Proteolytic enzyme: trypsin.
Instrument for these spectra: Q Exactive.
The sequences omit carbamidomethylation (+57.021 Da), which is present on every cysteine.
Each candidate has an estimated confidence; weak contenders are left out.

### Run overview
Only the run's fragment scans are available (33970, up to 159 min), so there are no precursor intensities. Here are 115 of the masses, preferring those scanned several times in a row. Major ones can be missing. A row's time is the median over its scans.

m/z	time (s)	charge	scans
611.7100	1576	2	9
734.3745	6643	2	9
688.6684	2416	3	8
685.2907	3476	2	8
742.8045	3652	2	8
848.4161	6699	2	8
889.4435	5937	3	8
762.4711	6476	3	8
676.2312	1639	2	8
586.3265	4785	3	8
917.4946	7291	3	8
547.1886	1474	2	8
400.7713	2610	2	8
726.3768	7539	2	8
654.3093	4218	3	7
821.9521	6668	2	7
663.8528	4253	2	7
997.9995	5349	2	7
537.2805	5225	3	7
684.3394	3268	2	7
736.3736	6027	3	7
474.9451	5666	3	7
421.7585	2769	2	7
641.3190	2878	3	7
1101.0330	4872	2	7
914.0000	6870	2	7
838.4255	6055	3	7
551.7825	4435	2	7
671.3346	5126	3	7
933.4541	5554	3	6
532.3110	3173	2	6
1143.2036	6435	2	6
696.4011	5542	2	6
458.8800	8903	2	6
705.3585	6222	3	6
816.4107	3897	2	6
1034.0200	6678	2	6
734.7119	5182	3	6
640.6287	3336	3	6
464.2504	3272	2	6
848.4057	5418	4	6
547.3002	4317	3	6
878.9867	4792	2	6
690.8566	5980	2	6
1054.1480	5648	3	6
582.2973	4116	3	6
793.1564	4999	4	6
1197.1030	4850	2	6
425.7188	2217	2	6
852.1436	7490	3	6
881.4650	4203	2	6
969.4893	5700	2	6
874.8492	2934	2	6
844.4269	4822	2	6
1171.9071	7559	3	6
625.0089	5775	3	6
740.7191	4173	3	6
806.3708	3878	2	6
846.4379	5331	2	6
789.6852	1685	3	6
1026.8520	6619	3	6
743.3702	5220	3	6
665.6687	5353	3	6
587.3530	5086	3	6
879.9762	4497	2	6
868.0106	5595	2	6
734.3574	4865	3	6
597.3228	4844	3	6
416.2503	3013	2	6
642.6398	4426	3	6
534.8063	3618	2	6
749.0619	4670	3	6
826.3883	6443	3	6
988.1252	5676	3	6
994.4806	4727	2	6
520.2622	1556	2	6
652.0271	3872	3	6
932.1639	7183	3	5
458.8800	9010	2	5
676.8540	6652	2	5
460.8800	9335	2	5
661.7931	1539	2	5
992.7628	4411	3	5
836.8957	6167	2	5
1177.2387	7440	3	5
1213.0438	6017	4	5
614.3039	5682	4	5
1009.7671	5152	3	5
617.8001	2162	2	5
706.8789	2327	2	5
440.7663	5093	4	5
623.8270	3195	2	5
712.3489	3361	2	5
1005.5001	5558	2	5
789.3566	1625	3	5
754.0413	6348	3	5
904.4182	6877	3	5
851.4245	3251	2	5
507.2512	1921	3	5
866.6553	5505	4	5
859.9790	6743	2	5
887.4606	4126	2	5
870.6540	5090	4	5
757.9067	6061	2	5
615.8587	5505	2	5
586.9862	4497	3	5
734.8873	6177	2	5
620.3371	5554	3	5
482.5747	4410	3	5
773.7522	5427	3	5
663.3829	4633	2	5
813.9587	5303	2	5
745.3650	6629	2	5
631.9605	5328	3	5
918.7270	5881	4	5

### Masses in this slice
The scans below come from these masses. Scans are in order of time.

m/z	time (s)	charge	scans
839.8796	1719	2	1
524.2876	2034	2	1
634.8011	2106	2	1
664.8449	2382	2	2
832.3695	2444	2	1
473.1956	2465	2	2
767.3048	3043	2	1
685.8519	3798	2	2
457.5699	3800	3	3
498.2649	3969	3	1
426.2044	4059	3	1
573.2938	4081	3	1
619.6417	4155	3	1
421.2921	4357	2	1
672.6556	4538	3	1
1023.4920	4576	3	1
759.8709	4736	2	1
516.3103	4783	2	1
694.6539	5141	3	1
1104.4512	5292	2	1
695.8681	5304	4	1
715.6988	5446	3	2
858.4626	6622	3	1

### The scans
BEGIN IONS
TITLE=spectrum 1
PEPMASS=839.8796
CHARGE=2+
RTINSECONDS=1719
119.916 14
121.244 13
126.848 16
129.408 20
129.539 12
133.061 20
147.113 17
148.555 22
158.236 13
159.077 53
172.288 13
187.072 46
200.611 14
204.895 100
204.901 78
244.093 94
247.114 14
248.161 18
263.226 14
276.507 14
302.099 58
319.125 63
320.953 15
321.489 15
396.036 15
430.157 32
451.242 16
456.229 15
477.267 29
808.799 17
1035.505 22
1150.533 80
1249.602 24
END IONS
Peaks accounted for:
  147.113 y1
  159.077 a2
  187.072 b2
  248.161 y2
  302.099 b3
  430.157 b4
  477.267 y5
  1035.505 y11
  1150.533 y12
  1249.602 y13
ID: DADQVDSSNNGVGTATK, probability 0.99

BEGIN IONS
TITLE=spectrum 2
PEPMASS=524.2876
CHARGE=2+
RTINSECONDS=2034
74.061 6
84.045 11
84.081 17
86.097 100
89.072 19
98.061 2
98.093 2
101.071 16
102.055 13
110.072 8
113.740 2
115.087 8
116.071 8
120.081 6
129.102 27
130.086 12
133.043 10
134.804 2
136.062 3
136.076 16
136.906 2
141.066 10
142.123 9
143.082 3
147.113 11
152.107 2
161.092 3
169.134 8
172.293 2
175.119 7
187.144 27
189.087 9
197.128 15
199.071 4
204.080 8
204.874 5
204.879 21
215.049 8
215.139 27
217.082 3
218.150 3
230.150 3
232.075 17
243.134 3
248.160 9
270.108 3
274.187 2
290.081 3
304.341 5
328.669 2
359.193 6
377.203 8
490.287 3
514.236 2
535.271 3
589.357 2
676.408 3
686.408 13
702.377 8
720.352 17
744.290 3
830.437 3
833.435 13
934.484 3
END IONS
Peaks accounted for:
  74.061 imm(T)
  84.045 imm(E-H2O)
  84.081 imm(K-NH3)
  86.097 imm(L/I)
  101.071 imm(Q)
  102.055 imm(E)
  129.102 y1-H2O
  130.086 y1-NH3
  147.113 y1
  187.144 a2
  197.128 b2-H2O
  215.139 b2
  359.193 y3-H2O
  377.203 y3
  535.271 y5
  720.352 y7
  833.435 y8
  934.484 y9
ID: ITIGQSATEK, probability 0.85; or ITIGQSAETK, probability 0.10
The order of two neighbouring residues is in doubt.

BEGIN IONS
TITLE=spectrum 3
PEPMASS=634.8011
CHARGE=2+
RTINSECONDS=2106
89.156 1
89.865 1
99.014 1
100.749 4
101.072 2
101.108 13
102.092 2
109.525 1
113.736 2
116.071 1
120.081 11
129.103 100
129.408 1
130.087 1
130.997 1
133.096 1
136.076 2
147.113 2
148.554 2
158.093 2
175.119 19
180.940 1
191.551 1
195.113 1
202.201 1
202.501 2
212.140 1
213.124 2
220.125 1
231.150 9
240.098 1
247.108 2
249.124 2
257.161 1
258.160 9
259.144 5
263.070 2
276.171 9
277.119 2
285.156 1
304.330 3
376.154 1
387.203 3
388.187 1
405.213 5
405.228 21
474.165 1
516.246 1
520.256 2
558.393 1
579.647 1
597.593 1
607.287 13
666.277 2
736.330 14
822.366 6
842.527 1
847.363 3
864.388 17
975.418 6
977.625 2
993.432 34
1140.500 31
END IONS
Peaks accounted for:
  101.072 imm(Q)
  101.108 a1
  120.081 imm(F)
  158.093 y1-NH3
  175.119 y1
  249.124 FE-CO internal
  257.161 y2-NH3
  258.160 b2-H2O
  259.144 b2-NH3
  276.171 b2
  277.119 FE internal
  387.203 b3-H2O
  388.187 b3-NH3
  405.213 b3
  405.228 y3
  516.246 b4-NH3
  520.256 y4
  607.287 y5
  736.330 y6
  975.418 y8-H2O
  993.432 y8
  1140.500 y9
ID: KFEQESDMVR, probability 0.99

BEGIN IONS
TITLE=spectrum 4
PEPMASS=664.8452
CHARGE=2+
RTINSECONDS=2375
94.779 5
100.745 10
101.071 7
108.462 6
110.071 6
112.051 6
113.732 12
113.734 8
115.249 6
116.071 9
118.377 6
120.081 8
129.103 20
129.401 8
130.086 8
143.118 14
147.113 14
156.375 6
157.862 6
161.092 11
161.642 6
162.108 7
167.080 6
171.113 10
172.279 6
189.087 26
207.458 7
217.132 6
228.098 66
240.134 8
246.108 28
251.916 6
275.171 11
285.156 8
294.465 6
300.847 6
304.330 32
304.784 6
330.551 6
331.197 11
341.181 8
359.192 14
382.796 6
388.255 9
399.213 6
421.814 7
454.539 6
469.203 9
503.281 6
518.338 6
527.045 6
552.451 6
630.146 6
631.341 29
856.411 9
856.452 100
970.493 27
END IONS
Peaks accounted for:
  101.071 imm(Q)
  129.103 y1-H2O
  130.086 y1-NH3
  143.118 GL-CO internal
  147.113 y1
  161.092 a2
  171.113 GL internal
  189.087 b2
  228.098 b3-H2O
  246.108 b3
  275.171 y2
  285.156 GLN internal
  331.197 a4
  341.181 b4-H2O
  359.192 b4
  388.255 y3
  469.203 PQGAD internal
  503.281 y4
  631.341 y6
  856.452 y8
  970.493 y9
ID: STGLNPQGADLQK, probability 0.99

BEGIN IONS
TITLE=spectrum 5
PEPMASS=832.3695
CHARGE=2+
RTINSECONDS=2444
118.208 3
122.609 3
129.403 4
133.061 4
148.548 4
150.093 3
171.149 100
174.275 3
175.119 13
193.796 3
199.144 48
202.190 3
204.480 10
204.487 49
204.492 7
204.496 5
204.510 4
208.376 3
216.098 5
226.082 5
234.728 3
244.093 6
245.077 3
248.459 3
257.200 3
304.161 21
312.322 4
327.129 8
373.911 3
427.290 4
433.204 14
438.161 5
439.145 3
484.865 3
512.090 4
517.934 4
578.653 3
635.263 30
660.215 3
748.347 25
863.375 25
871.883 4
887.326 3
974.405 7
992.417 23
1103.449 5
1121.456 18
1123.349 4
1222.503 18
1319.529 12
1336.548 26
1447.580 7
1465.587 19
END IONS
Peaks accounted for:
  171.149 a2
  175.119 y1
  199.144 b2
  216.098 NT internal
  226.082 EN-H2O internal
  244.093 EN internal
  245.077 ED internal
  304.161 y2
  433.204 y3
  635.263 y5
  748.347 y6
  863.375 y7
  974.405 y8-H2O
  992.417 y8
  1103.449 y9-H2O
  1121.456 y9
  1222.503 y10
  1319.529 y11-NH3
  1336.548 y11
  1447.580 y12-H2O
  1465.587 y12
ID: VVENTEEDLSDEER, probability 0.99

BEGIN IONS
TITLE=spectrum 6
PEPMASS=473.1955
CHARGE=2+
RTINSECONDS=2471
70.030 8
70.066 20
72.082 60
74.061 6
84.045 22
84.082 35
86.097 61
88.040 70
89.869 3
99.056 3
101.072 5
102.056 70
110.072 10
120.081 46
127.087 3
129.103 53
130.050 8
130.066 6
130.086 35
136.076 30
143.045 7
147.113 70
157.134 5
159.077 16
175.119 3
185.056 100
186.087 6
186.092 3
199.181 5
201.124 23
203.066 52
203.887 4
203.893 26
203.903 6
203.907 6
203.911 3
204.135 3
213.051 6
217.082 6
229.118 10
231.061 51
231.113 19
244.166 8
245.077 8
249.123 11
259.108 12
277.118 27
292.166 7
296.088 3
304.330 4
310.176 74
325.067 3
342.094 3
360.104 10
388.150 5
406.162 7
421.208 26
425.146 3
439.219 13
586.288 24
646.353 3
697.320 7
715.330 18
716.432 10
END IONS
Peaks accounted for:
  84.045 imm(E-H2O)
  84.082 imm(K-NH3)
  88.040 a1
  102.056 imm(E)
  120.081 imm(F)
  129.103 y1-H2O
  130.086 y1-NH3
  136.076 imm(Y)
  147.113 y1
  203.066 a2
  213.051 b2-H2O
  217.082 DE-CO internal
  231.061 b2
  245.077 DE internal
  249.123 EF-CO internal
  259.108 EF-H2O internal
  277.118 EF internal
  292.166 y2-H2O
  310.176 y2
  342.094 b3-H2O
  360.104 b3
  388.150 EFE-H2O internal
  406.162 EFE internal
  421.208 y3-H2O
  439.219 y3
  586.288 y4
  697.320 y5-H2O
  715.330 y5
ID: DDEFEYK, probability 0.99

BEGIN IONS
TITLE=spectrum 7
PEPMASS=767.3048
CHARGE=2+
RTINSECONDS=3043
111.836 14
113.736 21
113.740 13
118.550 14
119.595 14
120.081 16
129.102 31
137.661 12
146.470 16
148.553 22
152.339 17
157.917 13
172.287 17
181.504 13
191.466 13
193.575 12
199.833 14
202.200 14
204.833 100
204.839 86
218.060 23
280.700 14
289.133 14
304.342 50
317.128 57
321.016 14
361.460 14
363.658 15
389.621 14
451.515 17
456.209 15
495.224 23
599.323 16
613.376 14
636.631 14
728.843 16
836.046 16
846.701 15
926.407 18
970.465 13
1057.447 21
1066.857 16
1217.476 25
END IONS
Peaks accounted for:
  129.102 y1-H2O
  218.060 b2
  289.133 a3
  317.128 b3
  495.224 y4
  926.407 y8
  1057.447 y9
  1217.476 y10
ID: CGVCMASCLTCSK, probability 0.90

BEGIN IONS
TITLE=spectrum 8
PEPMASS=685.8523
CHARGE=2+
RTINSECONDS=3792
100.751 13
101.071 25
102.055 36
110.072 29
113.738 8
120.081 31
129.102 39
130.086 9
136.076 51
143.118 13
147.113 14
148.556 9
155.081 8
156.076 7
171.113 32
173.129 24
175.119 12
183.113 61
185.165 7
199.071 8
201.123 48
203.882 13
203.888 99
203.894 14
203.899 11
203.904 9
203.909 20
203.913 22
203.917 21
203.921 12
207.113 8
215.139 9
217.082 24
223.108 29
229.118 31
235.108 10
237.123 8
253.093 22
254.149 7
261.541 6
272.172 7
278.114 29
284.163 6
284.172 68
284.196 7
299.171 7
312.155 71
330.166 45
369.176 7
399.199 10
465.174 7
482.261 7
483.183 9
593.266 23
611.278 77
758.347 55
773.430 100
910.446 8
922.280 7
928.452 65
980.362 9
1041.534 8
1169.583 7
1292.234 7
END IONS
Peaks accounted for:
  110.072 imm(H)
  120.081 imm(F)
  129.102 y1-H2O
  130.086 y1-NH3
  147.113 y1
  215.139 b2
  284.172 y2
  284.196 LGI internal
  312.155 b3-H2O
  330.166 b3
  399.199 y3
  465.174 PDDH internal
  482.261 b5-H2O
  593.266 y5-H2O
  611.278 y5
  758.347 y6
  910.446 y8-H2O
  928.452 y8
  1041.534 y9
ID: ITDLGIFPDDHK, probability 0.99

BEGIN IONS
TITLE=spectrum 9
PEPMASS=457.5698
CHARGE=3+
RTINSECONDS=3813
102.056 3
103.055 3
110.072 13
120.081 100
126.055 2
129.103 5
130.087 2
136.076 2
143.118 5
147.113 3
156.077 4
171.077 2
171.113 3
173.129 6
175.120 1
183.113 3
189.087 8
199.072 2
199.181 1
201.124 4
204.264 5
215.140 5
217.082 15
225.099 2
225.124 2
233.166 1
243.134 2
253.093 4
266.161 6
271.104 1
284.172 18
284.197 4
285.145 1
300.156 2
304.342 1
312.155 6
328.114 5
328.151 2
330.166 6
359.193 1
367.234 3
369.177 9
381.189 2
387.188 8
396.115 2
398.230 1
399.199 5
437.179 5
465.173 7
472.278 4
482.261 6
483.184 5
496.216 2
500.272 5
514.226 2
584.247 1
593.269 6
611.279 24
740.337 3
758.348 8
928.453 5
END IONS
Same neutral mass as scan 8, in a different charge state and at about the same time. Recurring here: that scan's b2, b3, y1, y2, y3, y5, y6 and y8.
Peaks accounted for:
  110.072 imm(H)
  120.081 imm(F)
  129.103 y1-H2O
  130.087 y1-NH3
  143.118 LG-CO internal
  147.113 y1
  171.113 LG internal
  189.087 TD-CO internal
  199.072 TD-H2O internal
  215.140 b2
  217.082 TD internal
  225.099 DH-CO internal
  253.093 DH internal
  266.161 y2-H2O
  284.172 y2
  284.197 LGI internal
  312.155 b3-H2O
  328.114 PDD internal
  330.166 b3
  381.189 y3-H2O
  387.188 TDLG internal
  399.199 y3
  465.173 PDDH internal
  472.278 a5
  482.261 b5-H2O
  496.216 y4-H2O
  500.272 b5
  514.226 y4
  593.269 y5-H2O
  611.279 y5
  740.337 y6-H2O
  758.348 y6
  928.453 y8
ID: ITDLGIFPDDHK, probability 0.99

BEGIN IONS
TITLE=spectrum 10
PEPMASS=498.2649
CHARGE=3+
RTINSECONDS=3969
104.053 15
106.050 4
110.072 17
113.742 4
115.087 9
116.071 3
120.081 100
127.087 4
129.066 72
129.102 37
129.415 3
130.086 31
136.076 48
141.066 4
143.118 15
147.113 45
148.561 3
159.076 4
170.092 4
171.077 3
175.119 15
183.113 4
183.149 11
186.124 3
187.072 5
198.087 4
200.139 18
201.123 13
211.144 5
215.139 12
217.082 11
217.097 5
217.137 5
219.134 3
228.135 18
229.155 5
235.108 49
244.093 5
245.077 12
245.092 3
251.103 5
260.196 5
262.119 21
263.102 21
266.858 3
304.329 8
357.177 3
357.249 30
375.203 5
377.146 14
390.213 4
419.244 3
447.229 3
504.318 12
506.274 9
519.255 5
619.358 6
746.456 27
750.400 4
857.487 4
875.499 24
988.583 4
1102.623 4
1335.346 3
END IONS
Peaks accounted for:
  120.081 imm(F)
  129.066 b2
  129.102 y1-H2O
  130.086 y1-NH3
  147.113 y1
  159.076 AD-CO internal
  183.149 PI-CO internal
  186.124 GK internal
  187.072 AD internal
  200.139 NL-CO internal
  211.144 PI internal
  228.135 NL internal
  235.108 DF-CO internal
  244.093 b3
  260.196 y2
  262.119 FN internal
  263.102 DF internal
  357.177 NLE internal
  357.249 y3
  375.203 FNL internal
  377.146 DFN internal
  390.213 GGKF internal
  504.318 y4
  746.456 y7
  857.487 y8-H2O
  875.499 y8
  988.583 y9
  1102.623 y10
ID: GADFNLEGGKFPIK, probability 0.99

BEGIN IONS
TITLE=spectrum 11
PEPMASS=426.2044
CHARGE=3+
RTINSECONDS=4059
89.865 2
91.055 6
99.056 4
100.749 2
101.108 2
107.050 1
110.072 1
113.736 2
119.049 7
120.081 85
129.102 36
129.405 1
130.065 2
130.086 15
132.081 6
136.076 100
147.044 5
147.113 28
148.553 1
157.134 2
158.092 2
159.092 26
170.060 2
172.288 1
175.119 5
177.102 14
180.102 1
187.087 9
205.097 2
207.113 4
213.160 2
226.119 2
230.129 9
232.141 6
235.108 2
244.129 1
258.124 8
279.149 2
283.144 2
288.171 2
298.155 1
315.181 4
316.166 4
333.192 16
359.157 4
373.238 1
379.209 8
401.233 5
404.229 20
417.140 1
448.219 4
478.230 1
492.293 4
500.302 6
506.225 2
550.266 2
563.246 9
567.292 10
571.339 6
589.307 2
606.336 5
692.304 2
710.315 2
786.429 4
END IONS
Peaks accounted for:
  101.108 imm(K)
  120.081 imm(F)
  129.102 y1-H2O
  130.086 y1-NH3
  136.076 imm(Y)
  147.113 y1
  158.092 b3-H2O^2+
  159.092 imm(W)
  177.102 a2
  187.087 b2-H2O
  205.097 b2
  207.113 YA-CO internal
  230.129 AW-CO internal
  235.108 YA internal
  244.129 KD internal
  258.124 AW internal
  315.181 b3-H2O
  316.166 b3-NH3
  333.192 b3
  359.157 KDD internal
  404.229 y3
  448.219 b4
  506.225 FKDD internal
  550.266 y4-NH3
  563.246 b5
  567.292 y4
  692.304 b6-H2O
  710.315 b6
ID: GFKDDFYAWK, probability 0.99

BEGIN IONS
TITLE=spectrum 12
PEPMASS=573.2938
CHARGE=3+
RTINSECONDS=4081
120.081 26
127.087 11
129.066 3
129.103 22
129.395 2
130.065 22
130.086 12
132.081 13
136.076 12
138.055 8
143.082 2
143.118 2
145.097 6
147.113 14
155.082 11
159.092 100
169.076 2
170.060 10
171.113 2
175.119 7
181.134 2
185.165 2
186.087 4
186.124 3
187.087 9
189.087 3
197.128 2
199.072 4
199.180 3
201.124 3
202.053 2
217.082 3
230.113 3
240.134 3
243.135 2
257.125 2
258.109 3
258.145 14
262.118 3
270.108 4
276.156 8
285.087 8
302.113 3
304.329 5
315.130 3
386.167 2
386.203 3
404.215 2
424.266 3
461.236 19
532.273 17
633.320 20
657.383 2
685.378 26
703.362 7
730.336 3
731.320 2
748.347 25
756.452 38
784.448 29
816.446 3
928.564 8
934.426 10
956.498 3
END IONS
Peaks accounted for:
  120.081 imm(F)
  127.087 a2
  129.066 AG internal
  129.103 y1-H2O
  130.086 y1-NH3
  147.113 y1
  155.082 b2
  159.092 imm(W)
  186.087 GQ internal
  189.087 DT-CO internal
  199.072 DT-H2O internal
  217.082 DT internal
  230.113 TAG internal
  257.125 AGQ internal
  258.109 QE internal
  258.145 y2-H2O
  262.118 FN internal
  276.156 y2
  302.113 WD internal
  315.130 GQE internal
  386.167 AGQE internal
  386.203 y3-H2O
  404.215 y3
  424.266 b4
  461.236 y4
  532.273 y5
  633.320 y6
  657.383 a6
  685.378 b6
  730.336 y7-H2O
  731.320 y7-NH3
  748.347 y7
  756.452 a7
  784.448 b7
  934.426 y8
ID: GPIRFNVWDTAGQEK, probability 0.99

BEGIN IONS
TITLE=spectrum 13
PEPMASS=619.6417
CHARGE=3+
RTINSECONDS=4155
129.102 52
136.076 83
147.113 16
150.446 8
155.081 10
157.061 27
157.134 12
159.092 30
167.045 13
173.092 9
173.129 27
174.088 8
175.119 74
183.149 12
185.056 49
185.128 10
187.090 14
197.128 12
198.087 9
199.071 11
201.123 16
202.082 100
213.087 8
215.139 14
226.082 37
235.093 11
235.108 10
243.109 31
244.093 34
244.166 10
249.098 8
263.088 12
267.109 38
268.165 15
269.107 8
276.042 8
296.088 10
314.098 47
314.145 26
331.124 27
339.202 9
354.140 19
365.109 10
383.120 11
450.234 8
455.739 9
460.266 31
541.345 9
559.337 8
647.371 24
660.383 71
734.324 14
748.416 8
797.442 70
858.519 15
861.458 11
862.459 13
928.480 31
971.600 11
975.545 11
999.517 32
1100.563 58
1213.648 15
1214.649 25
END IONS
Peaks accounted for:
  155.081 TA-H2O internal
  157.134 AL-CO internal
  159.092 imm(W)
  173.092 TA internal
  173.129 TV-CO internal
  174.088 a2
  175.119 y1
  185.056 b2-NH3
  185.128 AL internal
  197.128 LT-H2O internal
  201.123 TV internal
  202.082 b2
  215.139 LT internal
  226.082 NE-H2O internal
  243.109 NQ internal
  244.093 NE internal
  269.107 MH internal
  314.098 b3-NH3
  314.145 NQA internal
  331.124 b3
  455.739 y7-H2O^2+
  460.266 y3
  559.337 y4
  660.383 y5
  797.442 y6
  928.480 y7
  999.517 y8
  1100.563 y9
  1213.648 y10
ID: SNENQALTAMHTVWVR, probability 0.99

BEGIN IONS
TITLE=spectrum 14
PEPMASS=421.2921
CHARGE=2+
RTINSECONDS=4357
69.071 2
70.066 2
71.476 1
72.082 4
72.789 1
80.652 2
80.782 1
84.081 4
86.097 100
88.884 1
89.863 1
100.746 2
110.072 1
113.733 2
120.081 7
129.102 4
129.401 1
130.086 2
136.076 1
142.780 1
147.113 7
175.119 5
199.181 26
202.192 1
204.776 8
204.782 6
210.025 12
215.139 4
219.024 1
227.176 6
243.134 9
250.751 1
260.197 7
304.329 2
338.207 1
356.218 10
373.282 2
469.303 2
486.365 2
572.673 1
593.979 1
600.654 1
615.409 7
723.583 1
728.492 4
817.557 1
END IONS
Peaks accounted for:
  84.081 imm(K-NH3)
  86.097 imm(L/I)
  129.102 y1-H2O
  130.086 y1-NH3
  147.113 y1
  199.181 a2
  215.139 IE-CO internal
  227.176 b2
  243.134 IE internal
  260.197 y2
  338.207 b3-H2O
  356.218 b3
  373.282 y3
  469.303 b4
  486.365 y4
  615.409 y5
  728.492 y6
ID: IIEILLK, probability 0.90; or LIELILK, probability 0.05
Leucine and isoleucine cannot be told apart here.

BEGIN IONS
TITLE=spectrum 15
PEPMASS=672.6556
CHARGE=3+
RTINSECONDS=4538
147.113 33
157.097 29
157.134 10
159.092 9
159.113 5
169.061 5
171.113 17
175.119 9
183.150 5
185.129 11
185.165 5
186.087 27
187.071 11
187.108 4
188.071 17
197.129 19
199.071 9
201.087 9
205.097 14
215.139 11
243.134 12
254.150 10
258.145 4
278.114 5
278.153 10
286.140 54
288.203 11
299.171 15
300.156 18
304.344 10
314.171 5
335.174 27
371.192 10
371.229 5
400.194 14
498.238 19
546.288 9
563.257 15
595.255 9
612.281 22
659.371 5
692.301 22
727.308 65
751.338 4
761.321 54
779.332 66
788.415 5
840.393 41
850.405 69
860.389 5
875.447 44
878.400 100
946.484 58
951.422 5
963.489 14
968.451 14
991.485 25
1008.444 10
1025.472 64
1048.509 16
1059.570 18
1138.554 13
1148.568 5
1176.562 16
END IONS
Peaks accounted for:
  147.113 y1
  159.113 SV-CO internal
  171.113 LG internal
  186.087 GQ internal
  187.108 SV internal
  278.114 NY internal
  278.153 y2
  299.171 LGQ internal
  335.174 y3
  400.194 b3
  498.238 y4
  563.257 b4
  595.255 y5-NH3
  612.281 y5
  692.301 b5
  727.308 y6
  751.338 a6
  761.321 b6-H2O
  779.332 b6
  840.393 y7
  850.405 a7
  860.389 b7-H2O
  878.400 b7
  951.422 y8-NH3
  963.489 a8
  968.451 y8
  991.485 b8
  1008.444 y9-NH3
  1025.472 y9
  1048.509 b9
  1138.554 y10
  1148.568 a10
  1176.562 b10
ID: RNEYESVLGQIDNYGMK, probability 0.99
Likely also present: VGEIASELEELR (2+, m/z 672.85): b2 157.097, y1 175.119, b3 286.140, y2 288.203, y4 546.288, y5 659.371, y6 788.415, y7 875.447, y8 946.484, y9 1059.570

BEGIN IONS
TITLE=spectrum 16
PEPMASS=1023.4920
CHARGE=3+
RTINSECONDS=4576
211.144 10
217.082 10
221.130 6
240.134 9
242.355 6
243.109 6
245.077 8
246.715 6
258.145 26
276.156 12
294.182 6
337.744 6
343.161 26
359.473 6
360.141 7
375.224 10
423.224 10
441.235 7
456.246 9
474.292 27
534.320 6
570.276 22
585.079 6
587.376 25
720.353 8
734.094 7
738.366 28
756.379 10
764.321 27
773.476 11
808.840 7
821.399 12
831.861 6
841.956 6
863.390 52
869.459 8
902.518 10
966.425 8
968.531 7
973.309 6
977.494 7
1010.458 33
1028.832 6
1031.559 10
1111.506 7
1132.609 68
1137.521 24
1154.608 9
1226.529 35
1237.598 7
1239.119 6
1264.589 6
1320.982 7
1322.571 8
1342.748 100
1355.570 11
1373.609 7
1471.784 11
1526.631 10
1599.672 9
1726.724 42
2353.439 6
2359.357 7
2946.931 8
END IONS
Peaks accounted for:
  211.144 PI internal
  217.082 SE internal
  243.109 NGA internal
  245.077 DE internal
  258.145 y2-H2O
  276.156 y2
  360.141 TEE internal
  375.224 y3
  441.235 EPIT internal
  474.292 y4
  570.276 PITEE internal
  587.376 y5
  764.321 b6
  773.476 y7
  863.390 b7
  902.518 y8
  1010.458 b8
  1031.559 y9
  1111.506 b9
  1132.609 y10
  1226.529 b10
  1342.748 y12
  1355.570 b11
  1471.784 y13
  1526.631 b13
  1726.724 b15
ID: FSERDEVFTDENGAEPITEESVIVVEK, probability 0.99

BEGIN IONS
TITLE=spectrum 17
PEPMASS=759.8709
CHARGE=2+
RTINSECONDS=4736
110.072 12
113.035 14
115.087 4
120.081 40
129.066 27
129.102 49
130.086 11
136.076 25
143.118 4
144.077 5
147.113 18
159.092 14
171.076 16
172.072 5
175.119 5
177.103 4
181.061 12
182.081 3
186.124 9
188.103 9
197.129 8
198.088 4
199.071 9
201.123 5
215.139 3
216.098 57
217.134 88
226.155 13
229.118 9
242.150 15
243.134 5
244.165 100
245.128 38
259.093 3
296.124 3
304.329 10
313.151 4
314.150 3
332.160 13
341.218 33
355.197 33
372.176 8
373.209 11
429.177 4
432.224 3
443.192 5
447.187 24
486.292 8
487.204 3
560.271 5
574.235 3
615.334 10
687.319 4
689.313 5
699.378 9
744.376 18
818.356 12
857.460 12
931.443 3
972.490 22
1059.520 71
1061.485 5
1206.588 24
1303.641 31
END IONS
Peaks accounted for:
  120.081 imm(F)
  129.102 y1-H2O
  130.086 y1-NH3
  147.113 y1
  188.103 a2
  198.088 b2-H2O
  199.071 b2-NH3
  201.123 DI-CO internal
  215.139 IE-CO internal
  216.098 b2
  217.134 PF-CO internal
  226.155 y2-H2O
  229.118 DI internal
  243.134 IE internal
  244.165 y2
  245.128 PF internal
  259.093 EE internal
  296.124 b3-NH3
  313.151 b3
  314.150 PFS-H2O internal
  332.160 PFS internal
  355.197 y3-H2O
  372.176 IEE internal
  373.209 y3
  443.192 b4-NH3
  447.187 PFSD internal
  486.292 y4
  487.204 DIEE internal
  560.271 PFSDI internal
  615.334 y5
  689.313 PFSDIE internal
  744.376 y6
  857.460 y7
  972.490 y8
  1059.520 y9
  1206.588 y10
  1303.641 y11
ID: TNPFSDIEEIEPK, probability 0.99

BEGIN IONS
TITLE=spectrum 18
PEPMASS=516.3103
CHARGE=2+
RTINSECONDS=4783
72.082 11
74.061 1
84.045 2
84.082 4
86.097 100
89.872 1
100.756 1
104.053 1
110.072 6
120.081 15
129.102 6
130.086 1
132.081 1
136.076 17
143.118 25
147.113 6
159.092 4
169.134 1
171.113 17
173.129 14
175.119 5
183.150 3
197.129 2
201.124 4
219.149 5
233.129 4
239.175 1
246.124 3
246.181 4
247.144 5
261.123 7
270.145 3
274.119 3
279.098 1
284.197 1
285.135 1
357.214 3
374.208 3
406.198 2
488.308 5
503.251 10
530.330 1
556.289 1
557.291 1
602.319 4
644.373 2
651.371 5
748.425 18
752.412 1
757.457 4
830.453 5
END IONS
Peaks accounted for:
  72.082 imm(V)
  84.045 imm(E-H2O)
  84.082 imm(K-NH3)
  86.097 imm(L/I)
  129.102 y1-H2O
  130.086 y1-NH3
  136.076 imm(Y)
  143.118 a2
  147.113 y1
  171.113 b2
  233.129 PY-CO internal
  246.181 y2
  261.123 PY internal
  284.197 b3
  357.214 y3-H2O
  374.208 LPY internal
  406.198 YLE internal
  488.308 y4
  503.251 PYLE internal
  602.319 PYLEV internal
  651.371 y5
  748.425 y6
ID: GLLPYLEVK, probability 0.99

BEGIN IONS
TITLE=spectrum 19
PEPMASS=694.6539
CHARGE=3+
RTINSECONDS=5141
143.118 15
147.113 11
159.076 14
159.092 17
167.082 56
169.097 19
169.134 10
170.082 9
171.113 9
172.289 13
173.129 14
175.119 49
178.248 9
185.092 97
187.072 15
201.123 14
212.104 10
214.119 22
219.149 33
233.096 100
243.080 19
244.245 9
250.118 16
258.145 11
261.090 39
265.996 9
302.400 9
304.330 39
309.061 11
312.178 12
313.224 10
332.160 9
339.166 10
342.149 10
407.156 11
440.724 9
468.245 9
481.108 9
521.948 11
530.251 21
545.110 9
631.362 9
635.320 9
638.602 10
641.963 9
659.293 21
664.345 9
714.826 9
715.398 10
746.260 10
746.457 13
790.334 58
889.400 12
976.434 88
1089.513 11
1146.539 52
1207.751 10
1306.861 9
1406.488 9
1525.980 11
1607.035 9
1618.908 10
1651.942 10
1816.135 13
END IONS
Peaks accounted for:
  143.118 GL-CO internal
  159.076 EG-CO internal
  171.113 GL internal
  173.129 IS-CO internal
  175.119 y1
  187.072 EG internal
  201.123 IS internal
  214.119 VN internal
  233.096 a2
  243.080 b2-H2O
  258.145 GIS internal
  261.090 b2
  312.178 y2
  332.160 a3
  342.149 b3-H2O
  407.156 NYE internal
  530.251 y4
  659.293 y5
  790.334 y6
  889.400 y7
  976.434 y8
  1089.513 y9
  1146.539 y10
ID: EMVNYEGLGISVMEMSHR, probability 0.99

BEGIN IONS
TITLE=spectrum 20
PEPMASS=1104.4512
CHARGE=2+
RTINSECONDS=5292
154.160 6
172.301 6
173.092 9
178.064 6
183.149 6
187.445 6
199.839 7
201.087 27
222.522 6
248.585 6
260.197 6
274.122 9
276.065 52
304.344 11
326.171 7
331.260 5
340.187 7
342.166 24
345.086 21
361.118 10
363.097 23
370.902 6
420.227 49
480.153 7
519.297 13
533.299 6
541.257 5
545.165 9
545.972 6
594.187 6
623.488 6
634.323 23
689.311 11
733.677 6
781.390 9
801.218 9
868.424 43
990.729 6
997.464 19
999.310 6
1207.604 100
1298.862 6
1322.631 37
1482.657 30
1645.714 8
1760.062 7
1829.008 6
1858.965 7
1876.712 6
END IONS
Peaks accounted for:
  173.092 a2
  201.087 b2
  260.197 y2
  274.122 CL internal
  276.065 CD internal
  326.171 DPL internal
  340.187 PLE internal
  345.086 CDS-H2O internal
  361.118 b3
  363.097 CDS internal
  420.227 y3
  519.297 y4
  545.165 b5-H2O
  634.323 y5
  689.311 PLESFD internal
  781.390 y6
  868.424 y7
  997.464 y8
  1207.604 y10
  1322.631 y11
  1482.657 y12
  1645.714 y13
ID: AECDSYCDPLESFDVCLK, probability 0.99

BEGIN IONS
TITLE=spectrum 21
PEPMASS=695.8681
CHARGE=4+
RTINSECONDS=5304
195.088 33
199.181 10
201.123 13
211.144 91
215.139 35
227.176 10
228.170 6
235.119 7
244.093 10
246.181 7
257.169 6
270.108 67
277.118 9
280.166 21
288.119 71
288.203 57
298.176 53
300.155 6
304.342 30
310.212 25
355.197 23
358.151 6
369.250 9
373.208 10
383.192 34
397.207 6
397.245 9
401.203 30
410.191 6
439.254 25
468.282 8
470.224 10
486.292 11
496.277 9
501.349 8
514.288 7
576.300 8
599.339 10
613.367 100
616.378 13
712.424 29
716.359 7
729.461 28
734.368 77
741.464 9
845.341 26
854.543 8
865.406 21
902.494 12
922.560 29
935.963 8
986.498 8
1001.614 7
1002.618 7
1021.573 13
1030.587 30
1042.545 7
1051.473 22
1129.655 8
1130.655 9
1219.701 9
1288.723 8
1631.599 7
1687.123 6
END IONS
Peaks accounted for:
  270.108 b3-H2O
  280.166 LSP-H2O internal
  288.119 b3
  288.203 y2
  298.176 LSP internal
  310.212 PLV internal
  373.208 a4
  383.192 b4-H2O
  397.245 SPLV internal
  401.203 b4
  439.254 PVEL internal
  486.292 a5
  496.277 b5-H2O
  514.288 b5
  613.367 y5
  741.464 y6
  854.543 y7
  935.963 y16^2+
  1001.614 y8
  1002.618 y8 iso1
  1130.655 y9
  1288.723 y11
ID: GETLLSPLVMCGPHGTEFLKPVELR, probability 0.90
Likely also present: GHYTEGAELVDSVLDVVRK (3+, m/z 696.36): b2 195.088, b3 358.151, y4 501.349, y5 616.378, y6 729.461, b8 845.341, y9 1030.587, y10 1129.655

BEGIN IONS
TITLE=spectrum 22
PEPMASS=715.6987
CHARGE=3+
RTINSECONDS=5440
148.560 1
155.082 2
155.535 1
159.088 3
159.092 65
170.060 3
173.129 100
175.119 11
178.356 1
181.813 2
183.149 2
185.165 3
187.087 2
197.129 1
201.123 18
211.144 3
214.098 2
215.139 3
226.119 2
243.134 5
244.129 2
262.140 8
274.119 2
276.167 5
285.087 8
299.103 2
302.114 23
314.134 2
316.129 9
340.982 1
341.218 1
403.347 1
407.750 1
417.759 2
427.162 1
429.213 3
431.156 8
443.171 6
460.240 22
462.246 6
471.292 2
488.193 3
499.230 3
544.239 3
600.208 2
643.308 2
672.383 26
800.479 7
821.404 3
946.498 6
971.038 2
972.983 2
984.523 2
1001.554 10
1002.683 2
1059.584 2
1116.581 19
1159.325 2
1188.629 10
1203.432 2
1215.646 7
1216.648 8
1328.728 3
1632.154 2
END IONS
Peaks accounted for:
  159.092 imm(W)
  173.129 a2
  175.119 y1
  183.149 PI-CO internal
  201.123 b2
  211.144 PI internal
  215.139 EL-CO internal
  243.134 EL internal
  274.119 WD-CO internal
  276.167 y2
  302.114 WD internal
  316.129 WE internal
  429.213 WEL internal
  431.156 DWE internal
  462.246 y3
  488.193 WDW internal
  544.239 DWEL internal
  672.383 y5
  800.479 y6
  972.983 y15^2+
  984.523 y8-NH3
  1001.554 y8
  1116.581 y9
  1215.646 y10
  1216.648 y10 iso1
  1328.728 y11
ID: TVWDWELVN[+0.9840]SNKPIWTR, probability 0.98

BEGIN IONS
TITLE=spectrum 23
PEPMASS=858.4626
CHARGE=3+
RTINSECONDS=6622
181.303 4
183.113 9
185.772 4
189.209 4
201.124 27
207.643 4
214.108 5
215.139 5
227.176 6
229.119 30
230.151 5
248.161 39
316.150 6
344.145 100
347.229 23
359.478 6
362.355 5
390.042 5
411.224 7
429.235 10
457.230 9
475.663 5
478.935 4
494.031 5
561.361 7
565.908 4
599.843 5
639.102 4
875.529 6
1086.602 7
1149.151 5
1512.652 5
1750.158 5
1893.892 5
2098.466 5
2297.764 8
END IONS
Peaks accounted for:
  201.124 a2
  215.139 TL internal
  227.176 LL internal
  229.119 b2
  230.151 y2-H2O
  248.161 y2
  316.150 a3
  344.145 b3
  347.229 y3
  429.235 a4
  457.230 b4
  561.361 y5
  1086.602 y10
ID: IDDLLESFLGIRDPDLAETLVTK, probability 0.90

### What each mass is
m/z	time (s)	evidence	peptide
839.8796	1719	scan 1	DADQVDSSNNGVGTATK
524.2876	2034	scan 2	ITIGQSATEK
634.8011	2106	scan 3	KFEQESDMVR
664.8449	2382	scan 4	STGLNPQGADLQK
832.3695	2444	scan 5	VVENTEEDLSDEER
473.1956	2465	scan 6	DDEFEYK
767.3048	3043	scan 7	CGVCMASCLTCSK
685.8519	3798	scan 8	ITDLGIFPDDHK
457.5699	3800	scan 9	ITDLGIFPDDHK
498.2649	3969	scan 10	GADFNLEGGKFPIK
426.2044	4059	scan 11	GFKDDFYAWK
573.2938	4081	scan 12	GPIRFNVWDTAGQEK
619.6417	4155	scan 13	SNENQALTAMHTVWVR
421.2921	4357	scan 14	IIEILLK
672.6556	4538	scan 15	RNEYESVLGQIDNYGMK
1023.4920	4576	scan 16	FSERDEVFTDENGAEPITEESVIVVEK
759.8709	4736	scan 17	TNPFSDIEEIEPK
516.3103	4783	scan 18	GLLPYLEVK
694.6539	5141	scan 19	EMVNYEGLGISVMEMSHR
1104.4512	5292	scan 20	AECDSYCDPLESFDVCLK
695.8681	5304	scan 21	GETLLSPLVMCGPHGTEFLKPVELR
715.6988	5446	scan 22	TVWDWELVN[+0.9840]SNKPIWTR
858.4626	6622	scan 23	IDDLLESFLGIRDPDLAETLVTK